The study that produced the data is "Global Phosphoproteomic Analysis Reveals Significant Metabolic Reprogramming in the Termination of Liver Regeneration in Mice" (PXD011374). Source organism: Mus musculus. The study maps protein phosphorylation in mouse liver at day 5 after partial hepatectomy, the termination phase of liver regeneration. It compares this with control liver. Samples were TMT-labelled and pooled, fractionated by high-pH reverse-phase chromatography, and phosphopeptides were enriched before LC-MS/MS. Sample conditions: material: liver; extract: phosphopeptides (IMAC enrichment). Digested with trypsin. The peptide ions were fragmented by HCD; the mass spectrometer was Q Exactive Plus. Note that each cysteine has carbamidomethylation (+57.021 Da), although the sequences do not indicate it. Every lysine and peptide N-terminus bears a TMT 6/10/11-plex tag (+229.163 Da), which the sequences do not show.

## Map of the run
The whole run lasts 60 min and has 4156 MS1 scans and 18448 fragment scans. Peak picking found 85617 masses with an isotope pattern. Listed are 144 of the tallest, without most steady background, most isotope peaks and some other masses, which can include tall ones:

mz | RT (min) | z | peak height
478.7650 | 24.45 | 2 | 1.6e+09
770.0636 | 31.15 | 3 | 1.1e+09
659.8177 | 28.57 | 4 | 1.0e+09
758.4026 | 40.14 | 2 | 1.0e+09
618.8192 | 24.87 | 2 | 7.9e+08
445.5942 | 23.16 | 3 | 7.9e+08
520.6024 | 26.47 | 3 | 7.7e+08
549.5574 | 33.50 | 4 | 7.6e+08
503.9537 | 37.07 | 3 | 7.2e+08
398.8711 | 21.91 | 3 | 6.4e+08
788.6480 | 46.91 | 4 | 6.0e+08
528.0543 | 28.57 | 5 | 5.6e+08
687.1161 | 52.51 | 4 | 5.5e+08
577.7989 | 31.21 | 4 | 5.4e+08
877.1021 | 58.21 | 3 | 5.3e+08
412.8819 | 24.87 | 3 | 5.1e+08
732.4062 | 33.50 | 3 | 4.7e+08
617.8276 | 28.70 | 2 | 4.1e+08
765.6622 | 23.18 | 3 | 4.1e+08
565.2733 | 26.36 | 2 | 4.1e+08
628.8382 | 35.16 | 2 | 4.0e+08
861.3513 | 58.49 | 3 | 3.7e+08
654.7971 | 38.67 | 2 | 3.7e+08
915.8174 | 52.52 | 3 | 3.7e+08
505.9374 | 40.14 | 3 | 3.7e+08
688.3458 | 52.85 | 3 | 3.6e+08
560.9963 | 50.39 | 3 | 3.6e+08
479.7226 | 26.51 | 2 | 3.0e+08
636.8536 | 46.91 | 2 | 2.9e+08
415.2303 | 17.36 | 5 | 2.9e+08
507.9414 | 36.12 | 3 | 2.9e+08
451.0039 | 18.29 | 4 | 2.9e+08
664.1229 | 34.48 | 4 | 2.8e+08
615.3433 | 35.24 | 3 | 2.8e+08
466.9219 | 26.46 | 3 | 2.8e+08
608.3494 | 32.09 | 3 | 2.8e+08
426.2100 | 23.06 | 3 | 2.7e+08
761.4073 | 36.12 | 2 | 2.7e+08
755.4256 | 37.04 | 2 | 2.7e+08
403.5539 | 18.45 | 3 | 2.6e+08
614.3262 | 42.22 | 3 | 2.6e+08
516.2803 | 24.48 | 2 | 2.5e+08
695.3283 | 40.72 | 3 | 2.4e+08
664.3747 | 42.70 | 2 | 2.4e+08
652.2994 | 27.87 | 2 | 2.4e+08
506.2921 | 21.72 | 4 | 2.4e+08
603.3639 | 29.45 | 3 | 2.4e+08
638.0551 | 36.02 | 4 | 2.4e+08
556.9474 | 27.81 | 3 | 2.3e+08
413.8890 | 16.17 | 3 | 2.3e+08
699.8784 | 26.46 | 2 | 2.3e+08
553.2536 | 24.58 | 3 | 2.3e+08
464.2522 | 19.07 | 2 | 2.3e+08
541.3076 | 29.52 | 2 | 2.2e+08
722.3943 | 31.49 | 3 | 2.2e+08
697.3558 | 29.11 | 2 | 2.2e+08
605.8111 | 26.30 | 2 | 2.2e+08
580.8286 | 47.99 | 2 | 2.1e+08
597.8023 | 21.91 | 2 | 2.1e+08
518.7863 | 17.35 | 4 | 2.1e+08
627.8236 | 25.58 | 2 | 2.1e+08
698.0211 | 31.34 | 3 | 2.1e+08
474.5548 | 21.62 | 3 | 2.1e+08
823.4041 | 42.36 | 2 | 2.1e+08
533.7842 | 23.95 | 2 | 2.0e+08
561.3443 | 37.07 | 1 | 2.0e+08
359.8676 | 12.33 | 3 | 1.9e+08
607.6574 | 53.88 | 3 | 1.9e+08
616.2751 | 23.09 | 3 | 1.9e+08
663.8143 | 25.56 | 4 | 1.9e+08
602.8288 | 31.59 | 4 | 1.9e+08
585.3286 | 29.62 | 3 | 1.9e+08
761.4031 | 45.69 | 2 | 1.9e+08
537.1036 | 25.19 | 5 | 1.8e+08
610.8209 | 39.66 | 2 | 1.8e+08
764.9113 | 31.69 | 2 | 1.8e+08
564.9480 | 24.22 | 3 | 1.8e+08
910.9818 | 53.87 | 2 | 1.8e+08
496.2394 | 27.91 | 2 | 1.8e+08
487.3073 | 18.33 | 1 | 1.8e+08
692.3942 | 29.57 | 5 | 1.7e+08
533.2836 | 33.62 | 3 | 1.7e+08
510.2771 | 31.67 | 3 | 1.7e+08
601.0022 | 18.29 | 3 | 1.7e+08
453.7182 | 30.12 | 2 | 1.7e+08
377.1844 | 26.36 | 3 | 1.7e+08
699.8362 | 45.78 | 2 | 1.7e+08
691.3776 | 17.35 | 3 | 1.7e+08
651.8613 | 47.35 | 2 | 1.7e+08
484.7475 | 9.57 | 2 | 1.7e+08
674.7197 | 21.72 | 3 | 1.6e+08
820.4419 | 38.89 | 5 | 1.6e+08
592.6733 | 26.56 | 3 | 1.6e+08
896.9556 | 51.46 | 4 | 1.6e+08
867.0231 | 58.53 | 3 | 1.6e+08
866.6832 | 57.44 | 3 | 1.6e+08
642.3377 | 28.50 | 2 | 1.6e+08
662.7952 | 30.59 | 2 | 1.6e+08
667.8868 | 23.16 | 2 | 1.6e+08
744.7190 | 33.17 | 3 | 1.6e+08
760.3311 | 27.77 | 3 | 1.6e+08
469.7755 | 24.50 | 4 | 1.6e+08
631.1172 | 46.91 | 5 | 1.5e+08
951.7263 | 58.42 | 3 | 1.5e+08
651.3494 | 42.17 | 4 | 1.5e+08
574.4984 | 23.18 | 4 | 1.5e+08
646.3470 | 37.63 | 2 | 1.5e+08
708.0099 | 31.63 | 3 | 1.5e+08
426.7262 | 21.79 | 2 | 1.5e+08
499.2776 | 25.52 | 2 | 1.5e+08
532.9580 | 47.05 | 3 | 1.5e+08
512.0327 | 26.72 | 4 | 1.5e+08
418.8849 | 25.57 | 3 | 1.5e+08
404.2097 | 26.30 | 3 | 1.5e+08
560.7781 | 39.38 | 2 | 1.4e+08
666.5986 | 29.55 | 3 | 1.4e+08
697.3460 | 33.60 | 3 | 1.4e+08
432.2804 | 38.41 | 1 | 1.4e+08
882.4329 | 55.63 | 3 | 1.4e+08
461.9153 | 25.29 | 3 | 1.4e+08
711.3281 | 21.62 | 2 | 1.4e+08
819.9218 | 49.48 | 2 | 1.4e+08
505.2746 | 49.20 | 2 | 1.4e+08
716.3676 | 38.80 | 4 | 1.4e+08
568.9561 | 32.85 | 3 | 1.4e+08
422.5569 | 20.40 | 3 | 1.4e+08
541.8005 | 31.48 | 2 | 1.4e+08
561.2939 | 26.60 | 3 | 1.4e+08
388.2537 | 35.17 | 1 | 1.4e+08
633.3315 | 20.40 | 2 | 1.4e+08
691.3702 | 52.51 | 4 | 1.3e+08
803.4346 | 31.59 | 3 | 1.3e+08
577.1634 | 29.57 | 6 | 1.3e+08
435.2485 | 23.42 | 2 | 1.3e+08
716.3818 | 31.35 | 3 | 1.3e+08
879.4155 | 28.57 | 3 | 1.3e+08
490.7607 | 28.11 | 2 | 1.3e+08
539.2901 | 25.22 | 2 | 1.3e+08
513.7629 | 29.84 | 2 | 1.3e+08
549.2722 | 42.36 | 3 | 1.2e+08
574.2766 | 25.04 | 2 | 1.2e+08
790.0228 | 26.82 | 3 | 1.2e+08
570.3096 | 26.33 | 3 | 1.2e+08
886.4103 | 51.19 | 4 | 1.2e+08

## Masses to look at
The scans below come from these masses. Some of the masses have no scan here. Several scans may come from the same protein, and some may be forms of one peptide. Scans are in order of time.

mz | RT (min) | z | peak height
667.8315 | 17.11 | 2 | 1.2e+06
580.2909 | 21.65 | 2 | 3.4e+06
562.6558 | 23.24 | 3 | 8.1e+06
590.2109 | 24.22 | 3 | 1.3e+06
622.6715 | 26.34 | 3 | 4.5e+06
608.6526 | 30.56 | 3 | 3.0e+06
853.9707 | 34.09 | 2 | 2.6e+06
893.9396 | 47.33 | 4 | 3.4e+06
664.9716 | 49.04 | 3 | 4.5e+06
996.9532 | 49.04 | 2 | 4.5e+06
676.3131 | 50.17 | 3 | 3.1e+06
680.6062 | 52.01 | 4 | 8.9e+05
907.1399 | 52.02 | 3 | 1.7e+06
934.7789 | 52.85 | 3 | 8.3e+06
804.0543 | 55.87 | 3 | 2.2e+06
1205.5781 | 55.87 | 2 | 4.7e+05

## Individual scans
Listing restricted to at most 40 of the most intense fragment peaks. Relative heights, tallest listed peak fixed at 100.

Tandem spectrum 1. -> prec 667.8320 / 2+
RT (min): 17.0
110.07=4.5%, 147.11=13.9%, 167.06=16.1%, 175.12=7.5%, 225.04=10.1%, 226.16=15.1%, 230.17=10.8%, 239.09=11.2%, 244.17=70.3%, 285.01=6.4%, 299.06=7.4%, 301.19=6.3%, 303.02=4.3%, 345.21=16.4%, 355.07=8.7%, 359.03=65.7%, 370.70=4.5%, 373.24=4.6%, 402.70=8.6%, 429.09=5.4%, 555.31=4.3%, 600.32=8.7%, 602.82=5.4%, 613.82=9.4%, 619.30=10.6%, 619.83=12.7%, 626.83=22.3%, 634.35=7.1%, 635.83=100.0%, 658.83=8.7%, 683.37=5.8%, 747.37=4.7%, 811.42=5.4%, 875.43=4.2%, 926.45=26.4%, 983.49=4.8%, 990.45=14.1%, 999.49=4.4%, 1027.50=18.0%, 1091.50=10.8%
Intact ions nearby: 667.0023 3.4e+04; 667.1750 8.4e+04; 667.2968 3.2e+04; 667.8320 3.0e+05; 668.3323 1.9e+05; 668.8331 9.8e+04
Possible sequences:
1) DFTFEGFSR (about even)
2) M(ox)AGPGAAAGCAR (less likely)
What each peak is under the best match: 175.12 is y1, 230.17 is whole tag, 658.83 is precursor-H2O(2+), 926.45 is b6, 990.45 is y8

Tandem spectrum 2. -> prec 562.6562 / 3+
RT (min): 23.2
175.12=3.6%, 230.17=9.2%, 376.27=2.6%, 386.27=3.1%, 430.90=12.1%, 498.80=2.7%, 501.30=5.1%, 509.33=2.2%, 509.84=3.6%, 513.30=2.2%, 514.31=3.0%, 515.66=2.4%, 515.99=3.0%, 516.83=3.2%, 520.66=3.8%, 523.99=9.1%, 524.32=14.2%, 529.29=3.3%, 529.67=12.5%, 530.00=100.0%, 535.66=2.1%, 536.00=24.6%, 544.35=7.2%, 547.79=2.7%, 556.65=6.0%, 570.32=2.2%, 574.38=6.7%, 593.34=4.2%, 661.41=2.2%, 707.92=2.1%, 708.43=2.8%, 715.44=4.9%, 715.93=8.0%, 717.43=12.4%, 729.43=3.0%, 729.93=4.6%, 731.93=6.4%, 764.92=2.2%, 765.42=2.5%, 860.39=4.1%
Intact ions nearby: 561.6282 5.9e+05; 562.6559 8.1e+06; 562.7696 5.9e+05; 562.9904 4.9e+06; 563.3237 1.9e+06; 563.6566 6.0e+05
Possible sequences:
1) RDS(ph)KSPTK (highly likely)
What each peak is: 230.17 is whole tag, 376.27 is y1, 386.27 is b1, 501.30 is b2, 509.84 is y5(2+), 530.00 is precursor-H3PO4(3+), 544.35 is y6-H3PO4(2+), 547.79 is b5-H2O(2+), 556.65 is precursor-H2O(3+), 570.32 is b3-H3PO4, 574.38 is y3, 593.34 is y6(2+), 661.41 is y4

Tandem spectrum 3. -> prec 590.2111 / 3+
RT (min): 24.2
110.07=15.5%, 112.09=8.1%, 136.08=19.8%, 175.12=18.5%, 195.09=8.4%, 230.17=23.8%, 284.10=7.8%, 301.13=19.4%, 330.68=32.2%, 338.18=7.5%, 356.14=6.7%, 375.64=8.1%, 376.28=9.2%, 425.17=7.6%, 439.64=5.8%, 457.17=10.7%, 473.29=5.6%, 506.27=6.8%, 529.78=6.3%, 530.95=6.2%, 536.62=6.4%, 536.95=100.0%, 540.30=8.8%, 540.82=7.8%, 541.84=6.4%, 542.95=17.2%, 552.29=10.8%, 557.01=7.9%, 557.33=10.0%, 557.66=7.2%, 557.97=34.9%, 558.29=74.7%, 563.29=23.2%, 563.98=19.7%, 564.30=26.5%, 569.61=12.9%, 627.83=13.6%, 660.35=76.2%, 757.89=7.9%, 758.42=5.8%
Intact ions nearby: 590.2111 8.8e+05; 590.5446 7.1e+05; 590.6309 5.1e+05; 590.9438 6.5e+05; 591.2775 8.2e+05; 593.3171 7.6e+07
Possible sequences: none found

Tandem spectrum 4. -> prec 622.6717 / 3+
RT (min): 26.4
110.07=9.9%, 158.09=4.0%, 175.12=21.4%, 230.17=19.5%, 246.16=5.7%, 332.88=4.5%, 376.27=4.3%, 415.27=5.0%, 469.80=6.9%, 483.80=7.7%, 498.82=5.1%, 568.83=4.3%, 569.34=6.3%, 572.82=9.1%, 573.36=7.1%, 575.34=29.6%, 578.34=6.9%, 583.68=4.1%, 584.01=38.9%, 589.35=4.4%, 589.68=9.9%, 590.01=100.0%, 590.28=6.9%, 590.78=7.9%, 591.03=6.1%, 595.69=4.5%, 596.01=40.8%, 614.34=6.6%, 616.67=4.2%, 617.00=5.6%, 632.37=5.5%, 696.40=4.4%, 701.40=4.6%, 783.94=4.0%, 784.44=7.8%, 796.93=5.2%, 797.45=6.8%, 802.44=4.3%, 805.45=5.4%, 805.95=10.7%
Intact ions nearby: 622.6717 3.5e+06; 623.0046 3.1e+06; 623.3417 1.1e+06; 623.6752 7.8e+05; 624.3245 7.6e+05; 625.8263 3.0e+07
Possible sequences:
1) KQNHTS(ph)SVSIAR (highly likely)
What each peak is: 110.07 is H immonium, 158.09 is y1-NH3, 175.12 is y1, 230.17 is whole tag, 246.16 is y2, 415.27 is b3(2+), 483.80 is b4(2+), 568.83 is b6-H3PO4(2+), 590.01 is precursor-H3PO4(3+), 616.67 is precursor-H2O(3+), 617.00 is precursor-NH3(3+), 632.37 is y6, 701.40 is y7-H3PO4, 802.44 is y8-H3PO4

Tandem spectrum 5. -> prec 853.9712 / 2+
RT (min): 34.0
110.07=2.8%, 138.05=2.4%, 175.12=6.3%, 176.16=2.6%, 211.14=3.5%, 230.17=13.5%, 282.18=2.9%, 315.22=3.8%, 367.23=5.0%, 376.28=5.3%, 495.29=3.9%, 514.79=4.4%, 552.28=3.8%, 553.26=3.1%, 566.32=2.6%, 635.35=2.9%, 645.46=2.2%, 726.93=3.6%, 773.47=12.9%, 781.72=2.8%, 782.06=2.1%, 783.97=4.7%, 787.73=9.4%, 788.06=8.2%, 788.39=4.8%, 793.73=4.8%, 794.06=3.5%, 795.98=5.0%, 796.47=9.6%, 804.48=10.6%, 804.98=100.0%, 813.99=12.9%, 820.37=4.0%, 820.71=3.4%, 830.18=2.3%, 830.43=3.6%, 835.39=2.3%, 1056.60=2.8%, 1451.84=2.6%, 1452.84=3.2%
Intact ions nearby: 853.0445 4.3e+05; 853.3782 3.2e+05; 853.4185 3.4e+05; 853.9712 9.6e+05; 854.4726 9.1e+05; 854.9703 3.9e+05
Possible sequences:
1) HQAS(ph)ISELKR (more likely than not)
2) HQASIS(ph)ELKR (less likely)
What each peak is under the best match: 110.07 is H immonium, 175.12 is y1, 230.17 is whole tag, 367.23 is b1, 495.29 is b2, 566.32 is b3, 635.35 is b4-H3PO4, 645.46 is y3, 804.98 is precursor-H3PO4(2+)

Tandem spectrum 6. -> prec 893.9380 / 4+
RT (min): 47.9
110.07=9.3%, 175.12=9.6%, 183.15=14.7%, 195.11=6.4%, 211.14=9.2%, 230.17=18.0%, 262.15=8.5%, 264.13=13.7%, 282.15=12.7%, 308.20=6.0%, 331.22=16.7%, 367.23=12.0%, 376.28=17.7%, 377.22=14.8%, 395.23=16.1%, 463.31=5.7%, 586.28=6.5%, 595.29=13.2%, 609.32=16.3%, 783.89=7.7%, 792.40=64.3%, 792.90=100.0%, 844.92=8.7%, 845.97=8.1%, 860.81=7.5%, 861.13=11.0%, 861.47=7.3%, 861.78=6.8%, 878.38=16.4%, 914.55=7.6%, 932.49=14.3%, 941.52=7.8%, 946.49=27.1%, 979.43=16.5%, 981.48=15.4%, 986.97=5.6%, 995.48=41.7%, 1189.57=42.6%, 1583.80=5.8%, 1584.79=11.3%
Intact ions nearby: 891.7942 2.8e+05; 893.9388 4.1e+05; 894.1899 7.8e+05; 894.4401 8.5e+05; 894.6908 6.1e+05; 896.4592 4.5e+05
Possible sequences:
1) TPASSSETARPSNS(ph)PPLPPSLPLTGTAEEESR (about even)
2) TPAS(ph)SSETARPSNSPPLPPSLPLTGTAEEESR (less likely)
3) TPASSSETARPS(ph)NSPPLPPSLPLTGTAEEESR (less likely)
4) TPASS(ph)SETARPSNSPPLPPSLPLTGTAEEESR (less likely)
What each peak is under the best match: 175.12 is y1, 183.15 is int PL-CO, 195.11 is int PP, 211.14 is int PL, 230.17 is whole tag, 262.15 is y2, 264.13 is int PPS-H2O, 282.15 is int PPS, 308.20 is int PPL, 331.22 is b1, 395.23 is int LPPS, 595.29 is y11(2+), 609.32 is b10(2+), 783.89 is y15-NH3(2+), 792.40 is y15(2+), 792.90 is b14-H3PO4(2+), 878.38 is y8, 946.49 is b17-H3PO4(2+), 979.43 is y9, 995.48 is b17(2+), 1189.57 is y11, 1583.80 is y15, 1584.79 is b14-H3PO4

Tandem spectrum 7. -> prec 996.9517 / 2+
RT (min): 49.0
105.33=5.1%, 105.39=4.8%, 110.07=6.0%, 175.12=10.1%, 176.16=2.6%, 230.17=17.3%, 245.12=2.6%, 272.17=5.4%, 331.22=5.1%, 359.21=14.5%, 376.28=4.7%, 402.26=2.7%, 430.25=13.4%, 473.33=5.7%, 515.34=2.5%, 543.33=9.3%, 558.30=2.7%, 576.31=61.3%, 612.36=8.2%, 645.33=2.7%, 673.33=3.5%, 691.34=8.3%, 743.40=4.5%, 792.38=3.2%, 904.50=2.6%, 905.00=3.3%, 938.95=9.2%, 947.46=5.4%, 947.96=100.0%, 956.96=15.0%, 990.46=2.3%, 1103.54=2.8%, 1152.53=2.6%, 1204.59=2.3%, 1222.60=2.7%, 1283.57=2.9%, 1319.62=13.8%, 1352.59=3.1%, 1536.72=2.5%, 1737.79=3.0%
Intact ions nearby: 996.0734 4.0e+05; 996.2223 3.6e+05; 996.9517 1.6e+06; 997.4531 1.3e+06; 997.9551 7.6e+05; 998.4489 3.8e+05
Possible sequences:
1) EAISMS(ph)CITN(deam)GSGISR (highly likely)
What each peak is: 175.12 is y1, 230.17 is whole tag, 245.12 is y2-NH3, 331.22 is a1, 359.21 is b1, 402.26 is a2, 430.25 is b2, 515.34 is a3, 543.33 is b3, 558.30 is y6-H2O, 576.31 is y6, 612.36 is b4-H2O, 673.33 is y7-H2O, 691.34 is y7, 743.40 is b5-H2O, 792.38 is y8, 947.96 is precursor-H3PO4(2+), 990.46 is b7-H3PO4, 1103.54 is b8-H3PO4, 1204.59 is b9-H3PO4, 1319.62 is b10-H3PO4, 1352.59 is y13-H3PO4, 1536.72 is y15-H3PO4

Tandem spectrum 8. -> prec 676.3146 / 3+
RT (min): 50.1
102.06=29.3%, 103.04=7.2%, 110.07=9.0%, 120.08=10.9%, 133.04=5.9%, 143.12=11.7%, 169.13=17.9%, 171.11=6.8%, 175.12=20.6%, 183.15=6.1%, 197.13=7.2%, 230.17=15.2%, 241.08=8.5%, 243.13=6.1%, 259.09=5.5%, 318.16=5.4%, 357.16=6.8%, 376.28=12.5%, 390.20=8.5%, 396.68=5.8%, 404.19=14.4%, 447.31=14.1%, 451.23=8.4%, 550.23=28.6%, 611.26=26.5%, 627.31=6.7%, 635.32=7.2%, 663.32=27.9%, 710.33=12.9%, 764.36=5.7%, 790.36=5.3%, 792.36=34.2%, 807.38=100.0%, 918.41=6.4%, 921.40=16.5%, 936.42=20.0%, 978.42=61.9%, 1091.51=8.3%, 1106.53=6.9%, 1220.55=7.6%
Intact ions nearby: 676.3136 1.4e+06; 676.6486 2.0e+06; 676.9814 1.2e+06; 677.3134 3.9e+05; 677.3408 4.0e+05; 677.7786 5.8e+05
Possible sequences:
1) CCLEEGLEPVCFER (almost certain)
What each peak is: 102.06 is E immonium, 120.08 is F immonium, 133.04 is C(cam) immonium, 143.12 is int GL-CO, 169.13 is int PV-CO, 171.11 is int GL, 175.12 is y1, 197.13 is int PV, 230.17 is whole tag, 241.08 is int EE-H2O, 243.13 is int LE, 259.09 is int EE, 357.16 is int PVC, 390.20 is b1, 404.19 is y6(2+), 451.23 is y3, 550.23 is b2, 611.26 is y4, 635.32 is a3, 663.32 is b3, 710.33 is y5, 764.36 is a4, 790.36 is y6-NH3, 792.36 is b4, 807.38 is y6, 918.41 is y7-H2O, 921.40 is b5, 936.42 is y7, 978.42 is b6, 1091.51 is b7, 1106.53 is y9, 1220.55 is b8

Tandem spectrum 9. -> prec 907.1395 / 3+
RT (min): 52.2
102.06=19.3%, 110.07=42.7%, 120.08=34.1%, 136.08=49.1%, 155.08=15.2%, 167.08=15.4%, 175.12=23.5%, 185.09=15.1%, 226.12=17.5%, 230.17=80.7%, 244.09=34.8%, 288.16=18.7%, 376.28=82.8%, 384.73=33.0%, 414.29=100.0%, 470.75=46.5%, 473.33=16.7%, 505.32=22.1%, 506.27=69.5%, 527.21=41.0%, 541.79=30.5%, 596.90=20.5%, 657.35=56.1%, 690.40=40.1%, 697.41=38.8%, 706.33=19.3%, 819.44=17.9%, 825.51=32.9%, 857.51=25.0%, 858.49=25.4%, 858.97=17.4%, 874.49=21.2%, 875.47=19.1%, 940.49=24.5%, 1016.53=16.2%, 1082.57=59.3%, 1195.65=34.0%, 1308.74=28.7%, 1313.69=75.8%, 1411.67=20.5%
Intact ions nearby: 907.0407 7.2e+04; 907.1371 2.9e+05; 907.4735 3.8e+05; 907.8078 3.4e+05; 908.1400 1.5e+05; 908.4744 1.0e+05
Possible sequences:
1) AIPGEAGDAAILPSLS(ph)QEGQEK (highly likely)
What each peak is: 102.06 is E immonium, 155.08 is int PG, 167.08 is int PS-H2O, 185.09 is int PS, 230.17 is whole tag, 244.09 is int AGD, 376.28 is y1, 414.29 is b2, 505.32 is y2, 527.21 is int PGEAGD, 657.35 is y10-H3PO4(2+), 690.40 is y4, 697.41 is b5, 706.33 is y10(2+), 819.44 is y5, 940.49 is b8, 1016.53 is y7-H3PO4, 1082.57 is b10, 1195.65 is b11, 1308.74 is b12, 1313.69 is y10-H3PO4, 1411.67 is y10

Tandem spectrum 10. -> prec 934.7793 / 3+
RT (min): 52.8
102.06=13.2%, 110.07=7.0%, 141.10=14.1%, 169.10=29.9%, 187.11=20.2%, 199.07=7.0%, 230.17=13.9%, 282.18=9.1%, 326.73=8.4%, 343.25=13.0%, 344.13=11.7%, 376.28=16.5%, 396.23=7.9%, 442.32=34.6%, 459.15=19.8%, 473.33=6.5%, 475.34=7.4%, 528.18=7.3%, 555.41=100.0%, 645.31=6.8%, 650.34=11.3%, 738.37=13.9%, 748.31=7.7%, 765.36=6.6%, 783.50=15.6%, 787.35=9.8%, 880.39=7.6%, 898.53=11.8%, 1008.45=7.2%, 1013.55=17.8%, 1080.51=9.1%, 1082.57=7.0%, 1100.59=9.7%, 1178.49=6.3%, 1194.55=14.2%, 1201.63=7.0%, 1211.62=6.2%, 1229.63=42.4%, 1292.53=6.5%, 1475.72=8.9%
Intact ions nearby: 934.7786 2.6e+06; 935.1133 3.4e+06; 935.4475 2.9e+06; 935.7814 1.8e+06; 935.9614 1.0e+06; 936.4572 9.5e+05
Possible sequences:
1) LVLPMDDSEPALNSLDDTRHS(ph)PA (highly likely)
2) LVLPMDDSEPALNSLDDT(ph)RHSPA (less likely)
What each peak is under the best match: 102.06 is E immonium, 110.07 is H immonium, 169.10 is y2-H2O, 187.11 is y2, 230.17 is whole tag, 282.18 is int PAL, 343.25 is b1, 344.13 is int PMD, 396.23 is int PALN, 442.32 is b2, 459.15 is int PMDD, 555.41 is b3, 650.34 is y6-H3PO4, 738.37 is y14-H3PO4(2+), 748.31 is y6, 765.36 is y7-H3PO4, 783.50 is b5, 787.35 is y14(2+), 880.39 is y8-H3PO4, 898.53 is b6, 1013.55 is b7, 1080.51 is y10-H3PO4, 1082.57 is b8-H2O, 1100.59 is b8, 1178.49 is y10, 1194.55 is y11-H3PO4, 1201.63 is a9, 1211.62 is b9-H2O, 1229.63 is b9, 1292.53 is y11, 1475.72 is y14-H3PO4

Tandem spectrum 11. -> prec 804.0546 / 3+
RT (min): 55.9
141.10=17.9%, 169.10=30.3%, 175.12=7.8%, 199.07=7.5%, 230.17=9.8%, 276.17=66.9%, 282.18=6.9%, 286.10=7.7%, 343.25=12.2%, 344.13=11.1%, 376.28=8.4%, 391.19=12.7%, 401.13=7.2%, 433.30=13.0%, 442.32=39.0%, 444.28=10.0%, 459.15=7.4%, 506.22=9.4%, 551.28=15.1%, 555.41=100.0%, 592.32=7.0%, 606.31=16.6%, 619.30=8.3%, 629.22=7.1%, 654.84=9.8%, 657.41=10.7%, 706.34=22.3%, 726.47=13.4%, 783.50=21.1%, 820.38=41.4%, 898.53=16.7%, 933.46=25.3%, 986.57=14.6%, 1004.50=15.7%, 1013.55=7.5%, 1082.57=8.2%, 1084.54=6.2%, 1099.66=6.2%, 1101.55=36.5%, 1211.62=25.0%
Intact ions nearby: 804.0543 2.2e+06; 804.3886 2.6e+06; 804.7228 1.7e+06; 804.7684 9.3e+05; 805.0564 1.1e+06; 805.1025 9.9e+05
Compared with scan 10, this peptide measures about 392.17 Da lighter. Recurring here: scan 10's b1, b2, b3, b5, b6 and b7.
Possible sequences:
1) LVLPMDDS(ph)EPALNSLDDTR (almost certain)
What each peak is: 141.10 is int PA-CO, 169.10 is int PA, 175.12 is y1, 230.17 is whole tag, 276.17 is y2, 282.18 is int PAL, 343.25 is b1, 344.13 is int PMD, 391.19 is y3, 442.32 is b2, 459.15 is int PMDD, 506.22 is y4, 551.28 is y10(2+), 555.41 is b3, 619.30 is y5, 706.34 is y6, 783.50 is b5, 820.38 is y7, 898.53 is b6, 933.46 is y8, 1004.50 is y9, 1013.55 is b7, 1082.57 is b8-H3PO4, 1084.54 is y10-NH3, 1101.55 is y10, 1211.62 is b9-H3PO4

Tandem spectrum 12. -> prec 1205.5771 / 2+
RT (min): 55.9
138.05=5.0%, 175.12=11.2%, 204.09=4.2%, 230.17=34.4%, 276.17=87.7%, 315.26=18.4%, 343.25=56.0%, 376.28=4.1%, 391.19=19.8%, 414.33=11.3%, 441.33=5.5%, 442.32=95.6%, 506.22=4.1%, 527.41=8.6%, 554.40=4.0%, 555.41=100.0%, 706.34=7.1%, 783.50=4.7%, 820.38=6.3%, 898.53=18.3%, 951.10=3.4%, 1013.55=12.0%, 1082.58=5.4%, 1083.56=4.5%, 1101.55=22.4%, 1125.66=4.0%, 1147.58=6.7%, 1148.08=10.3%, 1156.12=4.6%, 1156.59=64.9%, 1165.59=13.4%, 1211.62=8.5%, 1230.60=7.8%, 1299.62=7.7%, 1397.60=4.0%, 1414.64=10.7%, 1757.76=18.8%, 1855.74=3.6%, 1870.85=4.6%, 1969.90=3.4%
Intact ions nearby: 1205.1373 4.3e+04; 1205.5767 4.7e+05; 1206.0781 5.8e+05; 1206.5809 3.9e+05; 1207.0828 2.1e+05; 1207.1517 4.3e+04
Same neutral mass as scan 11, in a different charge state and at about the same time. The peaks in common include that scan's b7, y1, y2, y3, y4, y6, y7 and y10.
Possible sequences:
1) LVLPMDDS(ph)EPALNSLDDTR (almost certain)
What each peak is: 175.12 is y1, 230.17 is whole tag, 276.17 is y2, 315.26 is a1, 343.25 is b1, 391.19 is y3, 414.33 is a2, 442.32 is b2, 506.22 is y4, 527.41 is a3, 555.41 is b3, 706.34 is y6, 783.50 is b5, 820.38 is y7, 898.53 is b6, 1013.55 is b7, 1082.58 is b8-H3PO4, 1101.55 is y10, 1156.59 is precursor-H3PO4(2+), 1211.62 is b9-H3PO4, 1230.60 is y11, 1299.62 is y12-H3PO4, 1397.60 is y12, 1414.64 is y13-H3PO4, 1757.76 is y16-H3PO4, 1855.74 is y16, 1870.85 is y17-H3PO4, 1969.90 is y18-H3PO4

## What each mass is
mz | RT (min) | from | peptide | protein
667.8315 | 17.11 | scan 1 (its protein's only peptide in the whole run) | DFTFEGFSR (only a guess) | Zer1, if the peptide is right (rests on one peptide)
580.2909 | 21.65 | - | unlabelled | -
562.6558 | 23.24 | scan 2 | RDS(ph)KSPTK | Epb41l2
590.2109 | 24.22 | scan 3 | unlabelled | -
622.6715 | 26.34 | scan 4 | KQNHTS(ph)SVSIAR | Eml4
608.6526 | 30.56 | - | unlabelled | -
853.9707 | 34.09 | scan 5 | HQAS(ph)ISELKR (site uncertain) | Epb41l2
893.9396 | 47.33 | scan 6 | TPASSSETARPSNS(ph)PPLPPSLPLTGTAEEESR (site uncertain) | Eml4
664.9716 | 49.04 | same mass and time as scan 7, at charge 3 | EAISMS(ph)CITN(deam)GSGISR | Eml4
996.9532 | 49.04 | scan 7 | EAISMS(ph)CITN(deam)GSGISR | Eml4
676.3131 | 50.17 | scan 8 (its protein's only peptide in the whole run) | CCLEEGLEPVCFER | Fmo5 (rests on one peptide)
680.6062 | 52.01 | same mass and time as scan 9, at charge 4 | AIPGEAGDAAILPSLS(ph)QEGQEK | Rmdn3
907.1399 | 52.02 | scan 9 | AIPGEAGDAAILPSLS(ph)QEGQEK | Rmdn3
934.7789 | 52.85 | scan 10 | LVLPMDDSEPALNSLDDTRHS(ph)PA (site uncertain) | Slc9a6
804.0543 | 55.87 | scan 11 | LVLPMDDS(ph)EPALNSLDDTR | Slc9a6
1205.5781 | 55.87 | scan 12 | LVLPMDDS(ph)EPALNSLDDTR | Slc9a6

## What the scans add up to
- Scans 2 and 5: 2 peptides of Band 4.1-like protein 2 (Epb41l2, O70318). These scans cover residues 578-585 and 627-636 of its 988 residues.
- Scans 4, 6 and 7: 3 peptides of Echinoderm microtubule-associated protein-like 4 (Eml4, Q3UMY5). These scans cover residues 76-103 and 895-926 of its 988 residues.
- Scans 10, 11 and 12: 2 peptides of Sodium/hydrogen exchanger 6 (Slc9a6, A1L3P4). These scans cover residues 680-702 of its 702 residues.